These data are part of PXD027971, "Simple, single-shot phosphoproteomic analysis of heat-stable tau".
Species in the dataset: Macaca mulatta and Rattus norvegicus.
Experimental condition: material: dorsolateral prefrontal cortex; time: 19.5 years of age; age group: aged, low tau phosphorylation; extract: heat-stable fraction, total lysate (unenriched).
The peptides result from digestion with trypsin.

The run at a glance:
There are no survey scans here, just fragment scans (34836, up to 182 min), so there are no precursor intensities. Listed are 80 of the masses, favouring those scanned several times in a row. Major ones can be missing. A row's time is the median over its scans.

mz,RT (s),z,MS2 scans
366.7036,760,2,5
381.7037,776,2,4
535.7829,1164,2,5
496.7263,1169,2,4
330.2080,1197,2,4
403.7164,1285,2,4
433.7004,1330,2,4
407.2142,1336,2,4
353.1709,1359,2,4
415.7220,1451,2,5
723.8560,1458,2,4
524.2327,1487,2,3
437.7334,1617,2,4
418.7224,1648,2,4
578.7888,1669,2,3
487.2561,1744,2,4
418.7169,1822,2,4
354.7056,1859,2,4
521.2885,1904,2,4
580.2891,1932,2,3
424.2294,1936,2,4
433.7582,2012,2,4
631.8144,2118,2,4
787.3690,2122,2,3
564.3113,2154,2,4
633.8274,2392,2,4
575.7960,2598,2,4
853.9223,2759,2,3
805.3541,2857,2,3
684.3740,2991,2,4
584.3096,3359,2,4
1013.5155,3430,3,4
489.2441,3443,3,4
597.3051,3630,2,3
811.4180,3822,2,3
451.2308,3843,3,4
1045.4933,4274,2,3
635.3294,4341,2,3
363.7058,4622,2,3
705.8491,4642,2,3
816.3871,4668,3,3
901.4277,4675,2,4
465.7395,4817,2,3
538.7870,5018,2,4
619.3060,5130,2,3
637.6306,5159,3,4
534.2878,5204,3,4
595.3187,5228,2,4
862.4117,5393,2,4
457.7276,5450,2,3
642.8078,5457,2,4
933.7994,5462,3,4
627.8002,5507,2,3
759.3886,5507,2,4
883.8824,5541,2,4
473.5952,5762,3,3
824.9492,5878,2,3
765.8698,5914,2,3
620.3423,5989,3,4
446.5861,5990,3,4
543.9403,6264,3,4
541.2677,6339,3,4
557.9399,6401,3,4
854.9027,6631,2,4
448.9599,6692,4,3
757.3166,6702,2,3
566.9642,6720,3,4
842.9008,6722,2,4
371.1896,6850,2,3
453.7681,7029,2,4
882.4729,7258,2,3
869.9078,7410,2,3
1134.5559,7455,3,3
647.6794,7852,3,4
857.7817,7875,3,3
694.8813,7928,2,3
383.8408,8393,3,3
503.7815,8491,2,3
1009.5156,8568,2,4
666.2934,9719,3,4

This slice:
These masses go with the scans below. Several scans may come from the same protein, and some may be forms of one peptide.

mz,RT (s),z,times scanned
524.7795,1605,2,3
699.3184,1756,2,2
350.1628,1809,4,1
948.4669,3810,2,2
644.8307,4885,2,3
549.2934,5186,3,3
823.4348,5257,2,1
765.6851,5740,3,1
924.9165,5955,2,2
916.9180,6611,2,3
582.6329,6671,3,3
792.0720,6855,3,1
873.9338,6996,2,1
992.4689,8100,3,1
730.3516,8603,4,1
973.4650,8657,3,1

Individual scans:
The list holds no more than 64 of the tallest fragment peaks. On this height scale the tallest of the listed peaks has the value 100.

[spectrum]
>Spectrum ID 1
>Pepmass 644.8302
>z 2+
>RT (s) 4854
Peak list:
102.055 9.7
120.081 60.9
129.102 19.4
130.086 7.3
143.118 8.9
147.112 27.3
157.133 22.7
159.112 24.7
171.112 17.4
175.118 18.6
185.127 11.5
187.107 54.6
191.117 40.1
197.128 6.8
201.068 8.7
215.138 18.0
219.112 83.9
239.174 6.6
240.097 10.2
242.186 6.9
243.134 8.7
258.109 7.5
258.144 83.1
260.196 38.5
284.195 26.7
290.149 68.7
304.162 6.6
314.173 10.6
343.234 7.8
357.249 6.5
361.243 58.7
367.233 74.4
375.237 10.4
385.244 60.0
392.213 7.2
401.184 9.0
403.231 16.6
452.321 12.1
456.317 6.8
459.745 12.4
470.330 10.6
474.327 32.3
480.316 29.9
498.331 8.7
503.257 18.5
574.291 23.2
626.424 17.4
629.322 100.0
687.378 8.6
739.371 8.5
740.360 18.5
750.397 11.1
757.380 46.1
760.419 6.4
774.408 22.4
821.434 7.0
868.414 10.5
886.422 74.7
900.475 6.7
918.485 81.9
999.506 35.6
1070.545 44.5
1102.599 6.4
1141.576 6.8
Ion assignments: 102.055 [imm(E)]; 120.081 [imm(F)]; 175.118 [y1+]; 191.117 [a2+]; 219.112 [b2+]; 290.149 [b3+]; 304.162 [y2+]; 375.237 [a4+]; 403.231 [b4+]; 629.322 [y5+]; 739.371 [b7-H2O+]; 740.360 [b7-NH3+]; 757.380 [b7+]; 868.414 [b8-H2O+]; 886.422 [b8+]; 999.506 [y8+]; 1070.545 [y9+]; 1141.576 [y10+]
Interpretation: FAALEQPEVER (confident, 99%)
Protein: Microtubule-associated protein (EGK_04746, G7N8T0)
Likely interfering peptide: SVALPASSALSASK, charge 2, m/z 644.86; its peaks: 147.112 [y1+]; 187.107 [b2+]; 258.144 [b3+]; 392.213 [y4+]; 750.397 [y8+]; 821.434 [y9+]; 918.485 [y10+]; 1102.599 [y12+]

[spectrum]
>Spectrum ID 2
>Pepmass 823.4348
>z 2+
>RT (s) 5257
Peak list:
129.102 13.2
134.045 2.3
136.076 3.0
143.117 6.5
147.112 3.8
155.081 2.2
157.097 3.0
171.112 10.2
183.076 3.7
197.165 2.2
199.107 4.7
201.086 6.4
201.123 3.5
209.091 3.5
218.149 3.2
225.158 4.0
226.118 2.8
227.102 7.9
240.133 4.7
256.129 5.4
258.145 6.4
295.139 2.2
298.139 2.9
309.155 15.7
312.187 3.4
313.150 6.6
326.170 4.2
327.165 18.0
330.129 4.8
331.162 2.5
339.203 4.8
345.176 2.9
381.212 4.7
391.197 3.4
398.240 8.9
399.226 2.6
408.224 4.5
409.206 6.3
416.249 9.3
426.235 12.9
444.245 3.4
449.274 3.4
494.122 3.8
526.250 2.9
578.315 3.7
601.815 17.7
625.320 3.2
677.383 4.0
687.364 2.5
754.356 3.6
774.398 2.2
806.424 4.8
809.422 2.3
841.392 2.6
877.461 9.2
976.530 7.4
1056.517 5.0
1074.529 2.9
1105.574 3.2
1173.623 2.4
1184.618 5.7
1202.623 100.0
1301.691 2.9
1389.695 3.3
Ion assignments: 129.102 [y1-H2O+]; 143.117 [a2+]; 147.112 [y1+]; 171.112 [b2+]; 183.076 [int(AE-H2O)]; 199.107 [int(PE-CO)]; 201.086 [int(AE)]; 201.123 [int(LS)]; 209.091 [int(PE-H2O)]; 227.102 [int(PE)]; 240.133 [b3-H2O+]; 258.145 [b3+]; 326.170 [int(VPE)]; 327.165 [b4-H2O+]; 345.176 [b4+]; 399.226 [int(VAEV)]; 416.249 [a5+]; 426.235 [b5-H2O+]; 444.245 [b5+]; 449.274 [y4+]; 526.250 [int(PEVAE)]; 578.315 [y5+]; 601.815 [y11++]; 625.320 [int(PEVAEV)]; 677.383 [y6+]; 806.424 [y7+]; 877.461 [y8+]; 976.530 [y9+]; 1105.574 [y10+]; 1184.618 [y11-H2O+]; 1202.623 [y11+]; 1301.691 [y12+]
Interpretation: GLSSVPEVAEVESSKK (confident, 99%)
Protein: Microtubule-associated protein (EGK_04746, G7N8T0)

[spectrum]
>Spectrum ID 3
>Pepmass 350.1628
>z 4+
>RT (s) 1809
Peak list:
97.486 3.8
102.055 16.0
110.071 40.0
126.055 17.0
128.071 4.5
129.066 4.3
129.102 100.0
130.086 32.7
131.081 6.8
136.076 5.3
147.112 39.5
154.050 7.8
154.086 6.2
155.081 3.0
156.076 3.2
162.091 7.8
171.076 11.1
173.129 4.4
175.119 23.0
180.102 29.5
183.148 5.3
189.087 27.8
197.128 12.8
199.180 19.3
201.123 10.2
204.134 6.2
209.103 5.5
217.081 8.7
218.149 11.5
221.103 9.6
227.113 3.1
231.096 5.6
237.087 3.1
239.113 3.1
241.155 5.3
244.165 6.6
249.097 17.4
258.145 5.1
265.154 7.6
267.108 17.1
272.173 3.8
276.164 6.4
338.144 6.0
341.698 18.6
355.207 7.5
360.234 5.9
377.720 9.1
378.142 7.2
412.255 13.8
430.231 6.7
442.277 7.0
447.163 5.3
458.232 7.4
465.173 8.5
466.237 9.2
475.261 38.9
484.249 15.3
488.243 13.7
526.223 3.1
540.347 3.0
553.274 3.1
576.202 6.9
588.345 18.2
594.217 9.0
Ion assignments: 102.055 [imm(E)]; 110.071 [imm(H)]; 129.102 [y1-H2O+]; 130.086 [y1-NH3+]; 147.112 [y1+]; 162.091 [y4+++]; 189.087 [a2+]; 201.123 [y2-NH3+]; 217.081 [b2+]; 218.149 [y2+]; 338.144 [int(EHA)]; 355.207 [y3+]; 458.232 [y8++]; 465.173 [b4-H2O+]; 466.237 [y4-H2O+]; 484.249 [y4+]
Interpretation: SEEHTDSKEHAK (confident, 99%)
Protein: Microtubule-associated protein (EGK_04746, G7N8T0)

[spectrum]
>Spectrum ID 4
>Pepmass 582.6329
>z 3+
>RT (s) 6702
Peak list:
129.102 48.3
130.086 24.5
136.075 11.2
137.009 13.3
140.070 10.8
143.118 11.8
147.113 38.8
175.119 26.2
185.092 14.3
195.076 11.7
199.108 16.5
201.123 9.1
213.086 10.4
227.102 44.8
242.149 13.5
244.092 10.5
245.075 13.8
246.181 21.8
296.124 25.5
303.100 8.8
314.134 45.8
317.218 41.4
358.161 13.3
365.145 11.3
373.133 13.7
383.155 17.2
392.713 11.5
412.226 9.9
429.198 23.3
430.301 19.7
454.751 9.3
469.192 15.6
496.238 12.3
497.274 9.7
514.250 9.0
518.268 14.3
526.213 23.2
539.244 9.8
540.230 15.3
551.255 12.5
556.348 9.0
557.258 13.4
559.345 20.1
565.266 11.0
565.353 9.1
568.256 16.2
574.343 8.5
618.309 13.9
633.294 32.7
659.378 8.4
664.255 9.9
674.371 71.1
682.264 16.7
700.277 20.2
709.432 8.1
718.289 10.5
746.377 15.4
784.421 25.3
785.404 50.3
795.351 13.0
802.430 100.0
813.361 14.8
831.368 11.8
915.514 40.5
Ion assignments: 129.102 [y1-H2O+]; 130.086 [y1-NH3+]; 147.113 [y1+]; 185.092 [int(SP)]; 199.108 [int(PE-CO)]; 201.123 [int(SL)]; 213.086 [b2-H2O+]; 227.102 [int(PE)]; 242.149 [int(IQ)]; 244.092 [int(QD)]; 245.075 [int(DE)]; 246.181 [y2+]; 296.124 [int(SPE-H2O)]; 314.134 [int(SPE)]; 317.218 [y3+]; 358.161 [int(DEI)]; 373.133 [int(QDE)]; 392.713 [y7-H2O++]; 429.198 [int(DEIA)]; 430.301 [y4+]; 514.250 [int(PESSL)]; 526.213 [b5-H2O+]; 559.345 [y5+]; 674.371 [y6+]; 700.277 [b7-H2O+]; 718.289 [b7+]; 784.421 [y7-H2O+]; 785.404 [y7-NH3+]; 802.430 [y7+]; 813.361 [b8-H2O+]; 831.368 [b8+]; 915.514 [y8+]
Interpretation: ETSPESSLIQDEIAVK (confident, 99%)
Protein: Microtubule-associated protein (EGK_04746, G7N8T0)

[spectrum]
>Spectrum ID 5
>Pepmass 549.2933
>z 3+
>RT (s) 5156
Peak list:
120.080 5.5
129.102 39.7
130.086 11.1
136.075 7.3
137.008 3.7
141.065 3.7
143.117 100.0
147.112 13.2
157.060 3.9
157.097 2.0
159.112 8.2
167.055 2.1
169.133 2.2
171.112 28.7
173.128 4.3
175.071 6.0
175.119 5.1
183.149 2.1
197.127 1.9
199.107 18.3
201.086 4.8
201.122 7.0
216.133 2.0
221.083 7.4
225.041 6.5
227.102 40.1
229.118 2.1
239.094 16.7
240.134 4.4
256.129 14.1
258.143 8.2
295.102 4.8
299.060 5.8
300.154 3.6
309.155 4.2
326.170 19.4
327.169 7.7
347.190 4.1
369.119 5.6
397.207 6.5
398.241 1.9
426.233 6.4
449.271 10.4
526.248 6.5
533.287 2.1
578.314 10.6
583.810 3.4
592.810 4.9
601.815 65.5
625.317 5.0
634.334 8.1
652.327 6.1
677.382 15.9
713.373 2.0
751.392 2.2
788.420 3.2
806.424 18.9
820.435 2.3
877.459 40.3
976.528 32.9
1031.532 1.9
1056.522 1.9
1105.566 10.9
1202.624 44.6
The same neutral mass as scan 2, in a different charge state, but 2 min earlier. The peaks in common include scan 2's y5+, y6+, y7+, y8+, y9+, y10+, y11+ and y11++.
Ion assignments: 129.102 [y1-H2O+]; 130.086 [y1-NH3+]; 143.117 [a2+]; 147.112 [y1+]; 157.060 [int(SS-H2O)]; 169.133 [int(VP-CO)]; 171.112 [b2+]; 173.128 [int(LS-CO)]; 175.071 [int(SS)]; 197.127 [int(VP)]; 199.107 [int(PE-CO)]; 201.086 [int(AE)]; 201.122 [int(LS)]; 216.133 [y4-H2O++]; 227.102 [int(PE)]; 229.118 [int(EV)]; 240.134 [b3-H2O+]; 258.143 [b3+]; 300.154 [int(EVA)]; 326.170 [int(VPE)]; 327.169 [b4-H2O+]; 397.207 [int(PEVA)]; 426.233 [b5-H2O+]; 449.271 [y4+]; 526.248 [int(PEVAE)]; 578.314 [y5+]; 592.810 [y11-H2O++]; 601.815 [y11++]; 625.317 [int(PEVAEV)]; 652.327 [b7-H2O+]; 677.382 [y6+]; 751.392 [b8-H2O+]; 788.420 [y7-H2O+]; 806.424 [y7+]; 877.459 [y8+]; 976.528 [y9+]; 1105.566 [y10+]; 1202.624 [y11+]
Interpretation: GLSSVPEVAEVESSKK (confident, 99%)
Protein: Microtubule-associated protein (EGK_04746, G7N8T0)

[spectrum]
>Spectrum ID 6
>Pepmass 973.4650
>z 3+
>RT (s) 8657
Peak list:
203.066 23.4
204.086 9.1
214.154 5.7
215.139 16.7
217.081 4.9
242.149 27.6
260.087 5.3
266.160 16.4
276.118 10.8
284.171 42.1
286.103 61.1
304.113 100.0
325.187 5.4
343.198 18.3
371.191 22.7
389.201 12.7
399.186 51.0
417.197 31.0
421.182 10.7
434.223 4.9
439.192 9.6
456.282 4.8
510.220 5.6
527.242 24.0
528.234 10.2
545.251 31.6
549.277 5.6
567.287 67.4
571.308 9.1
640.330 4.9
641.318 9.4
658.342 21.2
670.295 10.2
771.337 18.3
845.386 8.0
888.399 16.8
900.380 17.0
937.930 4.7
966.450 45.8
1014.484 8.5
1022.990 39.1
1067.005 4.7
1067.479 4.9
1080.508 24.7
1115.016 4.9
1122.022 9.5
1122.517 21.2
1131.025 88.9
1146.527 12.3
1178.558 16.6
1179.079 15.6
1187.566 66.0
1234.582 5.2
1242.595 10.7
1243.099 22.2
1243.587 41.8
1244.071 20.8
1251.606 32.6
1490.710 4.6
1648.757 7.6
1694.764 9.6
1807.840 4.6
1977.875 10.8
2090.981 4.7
Ion assignments: 203.066 [b2+]; 214.154 [int(LQ-CO)]; 215.139 [int(TL)]; 217.081 [int(DT)]; 242.149 [int(LQ)]; 266.160 [y2-H2O+]; 276.118 [a3+]; 284.171 [y2+]; 286.103 [b3-H2O+]; 304.113 [b3+]; 325.187 [int(TLQ-H2O)]; 343.198 [int(TLQ)]; 389.201 [a4+]; 399.186 [b4-H2O+]; 417.197 [b4+]; 421.182 [int(PGEH)]; 456.282 [int(TLQI)]; 527.242 [b5-H2O+]; 528.234 [b5-NH3+]; 545.251 [b5+]; 549.277 [y5-H2O+]; 567.287 [y5+]; 640.330 [b6-H2O+]; 641.318 [b6-NH3+]; 658.342 [b6+]; 670.295 [y6+]; 771.337 [y7+]; 888.399 [y16++]; 900.380 [y8+]; 937.930 [y17++]; 966.450 [y18++]; 1014.484 [y19-NH3++]; 1022.990 [y19++]; 1080.508 [y20++]; 1122.022 [y21-H2O++]; 1122.517 [y21-NH3++]; 1131.025 [y21++]; 1146.527 [y10+]; 1178.558 [y22-H2O++]; 1187.566 [y22++]; 1242.595 [y23-H2O++]; 1243.099 [y23-NH3++]; 1251.606 [y23++]
Interpretation: SDTLQITDLGVSGAREEFVETCPGEHK (confident, 99%)
Protein: Microtubule-associated protein (EGK_04746, G7N8T0)

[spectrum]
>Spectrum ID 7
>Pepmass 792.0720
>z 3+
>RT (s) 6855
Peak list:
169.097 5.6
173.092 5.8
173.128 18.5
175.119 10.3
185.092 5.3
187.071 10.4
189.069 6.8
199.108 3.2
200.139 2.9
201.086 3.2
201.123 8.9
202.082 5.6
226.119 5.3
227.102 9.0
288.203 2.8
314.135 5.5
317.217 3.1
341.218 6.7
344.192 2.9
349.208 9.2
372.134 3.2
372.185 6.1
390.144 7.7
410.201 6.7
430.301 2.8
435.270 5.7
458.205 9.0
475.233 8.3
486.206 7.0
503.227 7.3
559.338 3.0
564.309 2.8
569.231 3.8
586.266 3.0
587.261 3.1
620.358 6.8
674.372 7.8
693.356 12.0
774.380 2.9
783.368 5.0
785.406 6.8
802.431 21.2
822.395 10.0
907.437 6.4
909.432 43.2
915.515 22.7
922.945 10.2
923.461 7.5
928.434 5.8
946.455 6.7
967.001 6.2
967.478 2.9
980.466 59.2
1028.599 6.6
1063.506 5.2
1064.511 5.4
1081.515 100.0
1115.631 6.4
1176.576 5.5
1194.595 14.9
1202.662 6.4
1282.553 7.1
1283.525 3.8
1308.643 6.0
Relative to scan 4, the neutral mass is about 628.32 Da heavier. Shared peaks include that scan's y3+, y4+, y6+, y7+ and y8+.
Ion assignments: 187.071 [b2+]; 317.217 [y3+]; 430.301 [y4+]; 674.372 [y6+]; 785.406 [y7-NH3+]; 802.431 [y7+]; 915.515 [y8+]; 928.434 [b9-H2O+]; 946.455 [b9+]; 1028.599 [y9+]; 1115.631 [y10+]; 1202.662 [y11+]
Interpretation: ADEGKKETSPESSLIQDEIAVK (confident, 99%)
Protein: Microtubule-associated protein (EGK_04746, G7N8T0)
Likely interfering peptide: MGSNLTASEEEFLR, charge 2, m/z 792.37; its peaks: 175.119 [y1+]; 189.069 [b2+]; 288.203 [y2+]; 390.144 [b4+]; 435.270 [y3+]; 503.227 [b5+]; 693.356 [y5+]; 822.395 [y6+]; 909.432 [y7+]; 980.466 [y8+]; 1081.515 [y9+]; 1194.595 [y10+]; 1308.643 [y11+]

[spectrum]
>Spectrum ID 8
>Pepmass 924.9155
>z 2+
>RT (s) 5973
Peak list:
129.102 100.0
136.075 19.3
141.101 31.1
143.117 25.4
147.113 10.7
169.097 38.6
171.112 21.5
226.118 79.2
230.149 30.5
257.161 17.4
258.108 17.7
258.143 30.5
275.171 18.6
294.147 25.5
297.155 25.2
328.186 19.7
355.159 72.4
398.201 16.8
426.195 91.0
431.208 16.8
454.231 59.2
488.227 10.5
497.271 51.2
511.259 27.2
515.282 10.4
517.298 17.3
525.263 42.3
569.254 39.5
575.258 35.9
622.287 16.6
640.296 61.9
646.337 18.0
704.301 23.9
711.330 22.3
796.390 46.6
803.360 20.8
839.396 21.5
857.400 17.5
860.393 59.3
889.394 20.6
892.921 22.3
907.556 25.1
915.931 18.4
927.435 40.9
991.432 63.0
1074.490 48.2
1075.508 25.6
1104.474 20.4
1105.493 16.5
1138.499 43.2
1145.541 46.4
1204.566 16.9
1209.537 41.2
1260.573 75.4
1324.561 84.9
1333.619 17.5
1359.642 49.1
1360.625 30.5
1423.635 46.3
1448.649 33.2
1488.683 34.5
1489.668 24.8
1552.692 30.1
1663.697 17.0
Ion assignments: 129.102 [y1-H2O+]; 141.101 [a2+]; 147.113 [y1+]; 169.097 [b2+]; 226.118 [int(PQ)]; 230.149 [y2-CH4SO+]; 258.108 [int(QE)]; 294.147 [y2+]; 297.155 [b3+]; 355.159 [int(PQE)]; 398.201 [a4+]; 426.195 [b4+]; 431.208 [y3+]; 454.231 [int(PQEV)]; 488.227 [y4+]; 497.271 [a5+]; 511.259 [y5-CH4SO+]; 525.263 [b5+]; 569.254 [int(PQEVD)]; 575.258 [y5+]; 622.287 [b6-H2O+]; 640.296 [b6+]; 704.301 [y6+]; 711.330 [b7+]; 796.390 [y8-CH4SO+]; 803.360 [y7+]; 857.400 [y16-CH4SO++]; 860.393 [y8+]; 889.394 [y16++]; 892.921 [parent-CH4SO++]; 927.435 [y9-CH4SO+]; 991.432 [y9+]; 1138.499 [y10+]; 1145.541 [b11+]; 1209.537 [y11+]; 1260.573 [y12-CH4SO+]; 1324.561 [y12+]; 1359.642 [y13-CH4SO+]; 1423.635 [y13+]; 1488.683 [y14-CH4SO+]; 1552.692 [y14+]; 1663.697 [y15-NH3+]
Interpretation: APQEVDAFMGVESGHM[Oxidation]K (confident, 99%)
Protein: Microtubule-associated protein (EGK_04746, G7N8T0)

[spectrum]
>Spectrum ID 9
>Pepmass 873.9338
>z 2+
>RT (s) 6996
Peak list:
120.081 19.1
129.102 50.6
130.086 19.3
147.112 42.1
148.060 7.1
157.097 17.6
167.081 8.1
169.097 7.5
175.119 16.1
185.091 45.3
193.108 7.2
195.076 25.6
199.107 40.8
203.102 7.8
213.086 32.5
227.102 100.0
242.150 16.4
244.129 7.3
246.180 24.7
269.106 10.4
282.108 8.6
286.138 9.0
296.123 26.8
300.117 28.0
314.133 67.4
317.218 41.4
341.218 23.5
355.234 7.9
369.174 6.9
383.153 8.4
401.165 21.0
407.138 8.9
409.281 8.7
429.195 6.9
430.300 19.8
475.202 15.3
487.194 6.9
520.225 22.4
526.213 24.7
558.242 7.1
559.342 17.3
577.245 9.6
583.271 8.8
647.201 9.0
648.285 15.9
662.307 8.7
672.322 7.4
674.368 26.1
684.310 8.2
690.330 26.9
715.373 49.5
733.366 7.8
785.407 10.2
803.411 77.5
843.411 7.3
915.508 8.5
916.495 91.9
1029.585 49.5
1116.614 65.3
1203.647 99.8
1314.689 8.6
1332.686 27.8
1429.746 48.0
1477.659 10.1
Against scan 4, the neutral mass is about 0.98 Da heavier. The peaks in common include that scan's y1+, y2+, y3+, y4+, y5+ and y6+. Moved by the same mass: that scan's y7+ to 803.411, y8+ to 916.495.
Ion assignments: 129.102 [y1-H2O+]; 130.086 [y1-NH3+]; 147.112 [y1+]; 157.097 [int(SP-CO)]; 167.081 [int(SP-H2O)]; 185.091 [int(SP)]; 199.107 [int(PE-CO)]; 203.102 [a2+]; 213.086 [b2-H2O+]; 227.102 [int(PE)]; 246.180 [y2+]; 286.138 [int(TSP)]; 296.123 [int(SPE-H2O)]; 300.117 [b3-H2O+]; 314.133 [int(SPE)]; 317.218 [y3+]; 401.165 [int(SPES)]; 429.195 [int(DEIA)]; 430.300 [y4+]; 526.213 [b5-H2O+]; 559.342 [y5+]; 674.368 [y6+]; 715.373 [y13++]; 785.407 [y7-H2O+]; 803.411 [y7+]; 916.495 [y8+]; 1029.585 [y9+]; 1116.614 [y10+]; 1203.647 [y11+]; 1314.689 [y12-H2O+]; 1332.686 [y12+]; 1429.746 [y13+]
Interpretation: ETSPESSLIQ[Deamidated]DEIAVK (confident, 99%)
Protein: Microtubule-associated protein (EGK_04746, G7N8T0)

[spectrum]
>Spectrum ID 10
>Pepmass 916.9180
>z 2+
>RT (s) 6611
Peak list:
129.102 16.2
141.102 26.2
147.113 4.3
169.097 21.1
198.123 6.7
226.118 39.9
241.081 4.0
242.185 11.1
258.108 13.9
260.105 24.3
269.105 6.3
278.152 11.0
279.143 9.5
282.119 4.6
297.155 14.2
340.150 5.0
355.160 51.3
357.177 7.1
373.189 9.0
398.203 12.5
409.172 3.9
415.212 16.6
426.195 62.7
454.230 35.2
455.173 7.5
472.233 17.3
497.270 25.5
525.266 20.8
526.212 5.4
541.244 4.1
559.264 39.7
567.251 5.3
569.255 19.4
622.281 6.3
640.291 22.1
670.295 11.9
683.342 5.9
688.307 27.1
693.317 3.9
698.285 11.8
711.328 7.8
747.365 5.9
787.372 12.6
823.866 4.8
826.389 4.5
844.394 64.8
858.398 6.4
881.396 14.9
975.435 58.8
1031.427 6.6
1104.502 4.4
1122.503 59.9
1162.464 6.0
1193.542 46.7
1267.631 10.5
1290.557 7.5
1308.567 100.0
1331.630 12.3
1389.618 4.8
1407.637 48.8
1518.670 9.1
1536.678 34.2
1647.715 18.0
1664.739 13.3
Against scan 8, the neutral mass is about 15.99 Da lighter. Recurring here: that scan's b2+, b3+, b4+, b5+, b6+, b7+ and y1+. Shifted by that mass: that scan's y2+ to 278.152, y3+ to 415.212, y4+ to 472.233, y5+ to 559.264, y6+ to 688.307.
Ion assignments: 129.102 [y1-H2O+]; 141.102 [a2+]; 147.113 [y1+]; 169.097 [b2+]; 198.123 [int(PQ-CO)]; 226.118 [int(PQ)]; 258.108 [int(QE)]; 269.105 [int(HM)]; 278.152 [y2+]; 279.143 [b3-H2O+]; 282.119 [int(SGH)]; 297.155 [b3+]; 355.160 [int(PQE)]; 357.177 [int(QEV)]; 398.203 [a4+]; 409.172 [b4-NH3+]; 415.212 [y3+]; 426.195 [b4+]; 454.230 [int(PQEV)]; 472.233 [y4+]; 497.270 [a5+]; 525.266 [b5+]; 559.264 [y5+]; 569.255 [int(PQEVD)]; 622.281 [b6-H2O+]; 640.291 [b6+]; 670.295 [y6-H2O+]; 688.307 [y6+]; 693.317 [b7-H2O+]; 711.328 [b7+]; 787.372 [y7+]; 823.866 [y15-H2O++]; 826.389 [y8-H2O+]; 844.394 [y8+]; 858.398 [b8+]; 881.396 [y16++]; 975.435 [y9+]; 1104.502 [y10-H2O+]; 1122.503 [y10+]; 1193.542 [y11+]; 1290.557 [y12-H2O+]; 1308.567 [y12+]; 1389.618 [y13-H2O+]; 1407.637 [y13+]; 1518.670 [y14-H2O+]; 1536.678 [y14+]; 1647.715 [y15-NH3+]; 1664.739 [y15+]
Interpretation: APQEVDAFMGVESGHMK (confident, 99%)
Protein: Microtubule-associated protein (EGK_04746, G7N8T0)

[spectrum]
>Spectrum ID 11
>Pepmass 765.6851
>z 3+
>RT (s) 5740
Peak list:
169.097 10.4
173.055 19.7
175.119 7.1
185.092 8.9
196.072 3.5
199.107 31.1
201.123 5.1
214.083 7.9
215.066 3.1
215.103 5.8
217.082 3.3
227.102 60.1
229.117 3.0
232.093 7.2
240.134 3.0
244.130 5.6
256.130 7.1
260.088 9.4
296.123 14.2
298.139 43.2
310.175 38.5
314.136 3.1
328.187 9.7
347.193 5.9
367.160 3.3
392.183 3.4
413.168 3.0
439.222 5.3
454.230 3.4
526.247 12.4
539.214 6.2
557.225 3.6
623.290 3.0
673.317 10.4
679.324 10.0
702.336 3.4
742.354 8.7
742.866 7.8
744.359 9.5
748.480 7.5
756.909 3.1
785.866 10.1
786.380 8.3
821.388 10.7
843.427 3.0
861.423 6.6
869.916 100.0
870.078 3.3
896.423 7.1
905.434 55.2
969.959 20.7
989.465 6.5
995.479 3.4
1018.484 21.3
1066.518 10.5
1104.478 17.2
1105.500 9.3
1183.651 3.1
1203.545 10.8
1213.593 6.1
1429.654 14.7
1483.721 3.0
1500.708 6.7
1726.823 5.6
Ion assignments: 169.097 [int(AP)]; 173.055 [b2+]; 185.092 [int(SP)]; 199.107 [int(PE-CO)]; 201.123 [int(EV-CO)]; 217.082 [int(SE)]; 227.102 [int(PE)]; 229.117 [int(EV)]; 232.093 [a3+]; 240.134 [int(APA)]; 256.130 [int(PAS)]; 260.088 [b3+]; 296.123 [int(SPE-H2O)]; 298.139 [int(PEA)]; 310.175 [y2+]; 314.136 [int(SPE)]; 439.222 [y3+]; 526.247 [y4+]; 539.214 [b6-H2O+]; 557.225 [b6+]; 673.317 [y5+]; 679.324 [y18+++]; 742.354 [y12++]; 744.359 [y6+]; 785.866 [y13++]; 821.388 [y14++]; 843.427 [y7+]; 869.916 [y15++]; 896.423 [y16-H2O++]; 905.434 [y16++]; 969.959 [y17++]; 1018.484 [y18++]; 1483.721 [y12+]
Interpretation: DGSPEAPASPEREEVAFSEYK (confident, 99%)
Protein: Microtubule-associated protein (EGK_04746, G7N8T0)

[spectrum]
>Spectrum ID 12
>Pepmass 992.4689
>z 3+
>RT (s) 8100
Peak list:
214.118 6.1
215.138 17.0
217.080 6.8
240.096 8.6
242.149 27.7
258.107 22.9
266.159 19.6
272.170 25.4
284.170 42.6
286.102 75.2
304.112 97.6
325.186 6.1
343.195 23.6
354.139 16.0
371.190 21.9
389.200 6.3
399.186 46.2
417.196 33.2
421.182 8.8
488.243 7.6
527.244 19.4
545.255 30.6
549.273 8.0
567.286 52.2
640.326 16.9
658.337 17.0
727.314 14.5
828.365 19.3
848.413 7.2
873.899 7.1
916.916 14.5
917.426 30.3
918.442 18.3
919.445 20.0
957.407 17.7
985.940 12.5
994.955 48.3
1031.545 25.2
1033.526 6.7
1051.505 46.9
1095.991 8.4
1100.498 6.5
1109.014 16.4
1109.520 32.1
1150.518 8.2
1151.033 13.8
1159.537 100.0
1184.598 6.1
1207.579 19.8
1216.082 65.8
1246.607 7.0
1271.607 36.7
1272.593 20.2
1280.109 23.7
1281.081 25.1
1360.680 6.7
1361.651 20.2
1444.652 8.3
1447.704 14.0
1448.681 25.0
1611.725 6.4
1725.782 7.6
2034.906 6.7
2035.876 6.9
Against scan 6, this peptide measures about 57.01 Da heavier. Recurring here: scan 6's b3+, b4+, b5+, b6+, y2+ and y5+. Shifted by that mass, divided by the ion's charge: scan 6's y6+ to 727.314, y7+ to 828.365, y8+ to 957.407, y16++ to 916.916, y18++ to 994.955.
Ion assignments: 215.138 [int(TL)]; 217.080 [int(DT)]; 242.149 [int(LQ)]; 266.159 [y2-H2O+]; 284.170 [y2+]; 286.102 [b3-H2O+]; 304.112 [b3+]; 325.186 [int(TLQ-H2O)]; 343.195 [int(TLQ)]; 389.200 [a4+]; 399.186 [b4-H2O+]; 417.196 [b4+]; 421.182 [int(PGEH)]; 527.244 [b5-H2O+]; 545.255 [b5+]; 549.273 [y5-H2O+]; 567.286 [y5+]; 640.326 [b6-H2O+]; 658.337 [b6+]; 727.314 [y6+]; 828.365 [y7+]; 916.916 [y16++]; 917.426 [y16++ isotope]; 957.407 [y8+]; 985.940 [y18-H2O++]; 994.955 [y18++]; 1051.505 [y19++]; 1100.498 [y20-NH3++]; 1109.014 [y20++]; 1109.520 [y20++ isotope]; 1150.518 [y21-H2O++]; 1151.033 [y21-NH3++]; 1159.537 [y21++]; 1207.579 [y22-NH3++]; 1216.082 [y22++]; 1271.607 [y23-NH3++]; 1280.109 [y23++]
Interpretation: SDTLQITDLGVSGAREEFVETC[Carbamidomethyl]PGEHK (confident, 99%)
Protein: Microtubule-associated protein (EGK_04746, G7N8T0)

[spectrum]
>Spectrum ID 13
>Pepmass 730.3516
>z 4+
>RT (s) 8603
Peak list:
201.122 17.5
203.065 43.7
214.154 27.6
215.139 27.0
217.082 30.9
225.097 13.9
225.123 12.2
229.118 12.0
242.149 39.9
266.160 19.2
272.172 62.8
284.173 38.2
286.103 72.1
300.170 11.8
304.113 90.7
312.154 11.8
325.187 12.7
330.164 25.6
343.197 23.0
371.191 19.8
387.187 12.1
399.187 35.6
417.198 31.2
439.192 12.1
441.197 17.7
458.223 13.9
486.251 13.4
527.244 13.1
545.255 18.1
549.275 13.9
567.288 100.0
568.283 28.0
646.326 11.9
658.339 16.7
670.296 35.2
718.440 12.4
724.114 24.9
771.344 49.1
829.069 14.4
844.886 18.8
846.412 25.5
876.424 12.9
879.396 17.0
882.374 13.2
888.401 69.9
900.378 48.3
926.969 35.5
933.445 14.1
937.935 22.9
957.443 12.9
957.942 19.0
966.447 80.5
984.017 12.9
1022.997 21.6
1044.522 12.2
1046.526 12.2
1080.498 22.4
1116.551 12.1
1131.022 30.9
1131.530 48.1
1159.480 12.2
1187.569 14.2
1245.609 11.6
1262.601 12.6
Same neutral mass as scan 6, in a different charge state. Shared peaks include scan 6's y8+, y16++, y17++, y18++, y19++, y20++, y21++ and y22++.
Ion assignments: 201.122 [int(DL-CO)]; 203.065 [b2+]; 214.154 [int(LQ-CO)]; 215.139 [int(TL)]; 217.082 [int(DT)]; 229.118 [int(DL)]; 242.149 [int(LQ)]; 266.160 [y2-H2O+]; 284.173 [y2+]; 286.103 [b3-H2O+]; 304.113 [b3+]; 312.154 [int(DTL-H2O)]; 325.187 [int(TLQ-H2O)]; 330.164 [int(DTL)]; 343.197 [int(TLQ)]; 387.187 [int(TDLG)]; 399.187 [b4-H2O+]; 417.198 [b4+]; 458.223 [int(DTLQ)]; 527.244 [b5-H2O+]; 545.255 [b5+]; 549.275 [y5-H2O+]; 567.288 [y5+]; 658.339 [b6+]; 670.296 [y6+]; 771.344 [y7+]; 844.886 [y15++]; 879.396 [y16-H2O++]; 882.374 [y8-H2O+]; 888.401 [y16++]; 900.378 [y8+]; 937.935 [y17++]; 957.443 [y18-H2O++]; 957.942 [y18-NH3++]; 966.447 [y18++]; 1022.997 [y19++]; 1044.522 [b10+]; 1080.498 [y20++]; 1131.022 [y21++]; 1131.530 [y21++ isotope]; 1187.569 [y22++]
Interpretation: SDTLQITDLGVSGAREEFVETCPGEHK (confident, 99%)
Protein: Microtubule-associated protein (EGK_04746, G7N8T0)

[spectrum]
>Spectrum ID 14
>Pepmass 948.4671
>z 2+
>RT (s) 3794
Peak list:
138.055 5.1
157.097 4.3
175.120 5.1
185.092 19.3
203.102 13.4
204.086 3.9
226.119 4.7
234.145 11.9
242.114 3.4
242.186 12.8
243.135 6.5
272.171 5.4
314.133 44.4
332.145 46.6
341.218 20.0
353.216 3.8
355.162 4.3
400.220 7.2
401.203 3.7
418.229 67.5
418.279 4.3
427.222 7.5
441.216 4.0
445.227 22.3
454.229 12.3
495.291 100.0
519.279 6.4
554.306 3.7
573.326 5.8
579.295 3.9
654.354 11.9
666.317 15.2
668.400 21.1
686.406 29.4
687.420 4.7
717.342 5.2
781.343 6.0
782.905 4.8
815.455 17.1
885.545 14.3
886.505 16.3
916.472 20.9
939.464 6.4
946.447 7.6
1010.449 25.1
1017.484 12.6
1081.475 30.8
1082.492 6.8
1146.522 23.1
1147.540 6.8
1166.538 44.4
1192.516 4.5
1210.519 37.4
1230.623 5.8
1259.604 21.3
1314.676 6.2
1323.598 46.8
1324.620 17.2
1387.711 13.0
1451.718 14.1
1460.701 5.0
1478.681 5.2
Ion assignments: 185.092 [b2-H2O+]; 203.102 [b2+]; 234.145 [y2+]; 242.186 [int(LK)]; 243.135 [int(EL)]; 314.133 [b3-H2O+]; 332.145 [b3+]; 400.220 [y4-H2O+]; 401.203 [y4-NH3+]; 418.229 [y4+]; 427.222 [b4-H2O+]; 445.227 [b4+]; 519.279 [y5+]; 573.326 [b5+]; 666.317 [y6+]; 668.400 [b6-H2O+]; 686.406 [b6+]; 717.342 [y13-H2O++]; 781.343 [y7+]; 782.905 [y14++]; 815.455 [b7+]; 886.505 [b8+]; 916.472 [parent-CH4SO++]; 939.464 [parent-H2O++]; 946.447 [y9-CH4SO+]; 1010.449 [y9+]; 1017.484 [y10-CH4SO+]; 1081.475 [y10+]; 1146.522 [y11-CH4SO+]; 1192.516 [y11-H2O+]; 1210.519 [y11+]; 1230.623 [b11+]; 1259.604 [y12-CH4SO+]; 1323.598 [y12+]; 1387.711 [y13-CH4SO+]; 1451.718 [y13+]; 1460.701 [b13-H2O+]; 1478.681 [b13+]
Interpretation: TTELKLEATQDM[Oxidation]TPSSK (confident, 99%)
Protein: Microtubule-associated protein (EGK_04746, G7N8T0)

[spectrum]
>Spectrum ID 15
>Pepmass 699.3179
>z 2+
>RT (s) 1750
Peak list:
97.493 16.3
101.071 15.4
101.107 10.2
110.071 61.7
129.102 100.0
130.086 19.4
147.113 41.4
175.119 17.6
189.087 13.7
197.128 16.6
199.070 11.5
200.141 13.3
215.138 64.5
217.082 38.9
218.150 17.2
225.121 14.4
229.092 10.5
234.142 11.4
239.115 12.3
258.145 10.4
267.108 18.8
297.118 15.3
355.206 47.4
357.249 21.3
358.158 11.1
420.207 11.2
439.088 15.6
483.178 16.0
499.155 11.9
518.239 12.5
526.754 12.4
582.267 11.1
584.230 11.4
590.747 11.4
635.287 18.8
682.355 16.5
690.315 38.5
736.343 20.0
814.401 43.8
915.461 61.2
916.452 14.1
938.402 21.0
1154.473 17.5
Same neutral mass as scan 3, at another charge. Recurring here: that scan's b2+, y1+, y2+ and y3+.
Ion assignments: 101.107 [imm(K)]; 110.071 [imm(H)]; 129.102 [y1-H2O+]; 130.086 [y1-NH3+]; 147.113 [y1+]; 189.087 [a2+]; 199.070 [b2-H2O+]; 200.141 [y2-H2O+]; 217.082 [b2+]; 218.150 [y2+]; 239.115 [int(HT)]; 258.145 [int(KE)]; 267.108 [int(EH)]; 355.206 [y3+]; 483.178 [b4+]; 518.239 [y9-NH3++]; 526.754 [y9++]; 582.267 [y10-H2O++]; 584.230 [b5+]; 590.747 [b10++]; 682.355 [y6-NH3+]; 690.315 [parent-H2O++]; 814.401 [y7+]; 915.461 [y8+]
Interpretation: SEEHTDSKEHAK (confident, 99%)
Protein: Microtubule-associated protein (EGK_04746, G7N8T0)

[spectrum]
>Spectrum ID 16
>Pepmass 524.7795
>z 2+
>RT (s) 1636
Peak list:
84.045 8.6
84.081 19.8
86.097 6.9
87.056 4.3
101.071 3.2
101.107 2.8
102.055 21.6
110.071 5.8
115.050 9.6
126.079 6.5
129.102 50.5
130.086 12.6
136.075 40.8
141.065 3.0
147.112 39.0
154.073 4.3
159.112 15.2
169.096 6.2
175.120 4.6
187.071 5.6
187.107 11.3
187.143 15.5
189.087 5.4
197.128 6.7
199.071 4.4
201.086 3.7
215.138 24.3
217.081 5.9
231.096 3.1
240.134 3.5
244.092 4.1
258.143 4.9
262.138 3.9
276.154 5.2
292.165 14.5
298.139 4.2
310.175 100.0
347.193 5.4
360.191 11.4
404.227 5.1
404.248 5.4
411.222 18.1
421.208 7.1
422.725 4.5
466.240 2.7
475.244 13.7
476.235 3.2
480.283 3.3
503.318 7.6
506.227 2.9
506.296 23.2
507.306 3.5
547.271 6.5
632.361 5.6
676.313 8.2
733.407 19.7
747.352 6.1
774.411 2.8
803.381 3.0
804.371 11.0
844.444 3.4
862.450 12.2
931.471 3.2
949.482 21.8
Ion assignments: 84.045 [imm(E-H2O)]; 84.081 [imm(K-NH3)]; 101.107 [imm(K)]; 102.055 [imm(E)]; 129.102 [y1-H2O+]; 130.086 [y1-NH3+]; 147.112 [y1+]; 159.112 [a2+]; 169.096 [b2-H2O+]; 187.107 [b2+]; 258.143 [y2-H2O+]; 276.154 [y2+]; 298.139 [b3-H2O+]; 404.248 [y3+]; 422.725 [y7-H2O++]; 466.240 [y8-H2O++]; 475.244 [y8++]; 503.318 [y4+]; 632.361 [y5+]; 733.407 [y6+]; 844.444 [y7-H2O+]; 862.450 [y7+]; 931.471 [y8-H2O+]; 949.482 [y8+]
Interpretation: VSETEVKEK (confident, 99%)
Protein: Microtubule-associated protein (EGK_04746, G7N8T0)

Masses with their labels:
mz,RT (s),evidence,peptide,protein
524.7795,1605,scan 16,VSETEVKEK,Microtubule-associated protein (G7N8T0)
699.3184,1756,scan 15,SEEHTDSKEHAK,Microtubule-associated protein (G7N8T0)
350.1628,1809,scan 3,SEEHTDSKEHAK,Microtubule-associated protein (G7N8T0)
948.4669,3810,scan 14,TTELKLEATQDM[Oxidation]TPSSK,Microtubule-associated protein (G7N8T0)
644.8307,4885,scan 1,FAALEQPEVER,Microtubule-associated protein (G7N8T0)
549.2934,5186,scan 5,GLSSVPEVAEVESSKK,Microtubule-associated protein (G7N8T0)
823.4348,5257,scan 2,GLSSVPEVAEVESSKK,Microtubule-associated protein (G7N8T0)
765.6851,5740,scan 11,DGSPEAPASPEREEVAFSEYK,Microtubule-associated protein (G7N8T0)
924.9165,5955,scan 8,APQEVDAFMGVESGHM[Oxidation]K,Microtubule-associated protein (G7N8T0)
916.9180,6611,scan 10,APQEVDAFMGVESGHMK,Microtubule-associated protein (G7N8T0)
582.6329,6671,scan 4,ETSPESSLIQDEIAVK,Microtubule-associated protein (G7N8T0)
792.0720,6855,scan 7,ADEGKKETSPESSLIQDEIAVK,Microtubule-associated protein (G7N8T0)
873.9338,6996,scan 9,ETSPESSLIQ[Deamidated]DEIAVK,Microtubule-associated protein (G7N8T0)
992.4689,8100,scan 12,SDTLQITDLGVSGAREEFVETC[Carbamidomethyl]PGEHK,Microtubule-associated protein (G7N8T0)
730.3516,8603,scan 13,SDTLQITDLGVSGAREEFVETCPGEHK,Microtubule-associated protein (G7N8T0)
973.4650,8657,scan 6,SDTLQITDLGVSGAREEFVETCPGEHK,Microtubule-associated protein (G7N8T0)

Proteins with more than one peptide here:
- Scans 1, 2, 3, 4, 5, 6, 7, 8, 9, 10, 11, 12, 13, 14, 15 and 16: 10 peptides of Microtubule-associated protein (EGK_04746, G7N8T0). These scans cover residues 967-978, 1018-1033, 1067-1100, 1105-1113, 1147-1168, 1252-1278, 1311-1321 and 1345-1365 of its 1827 residues.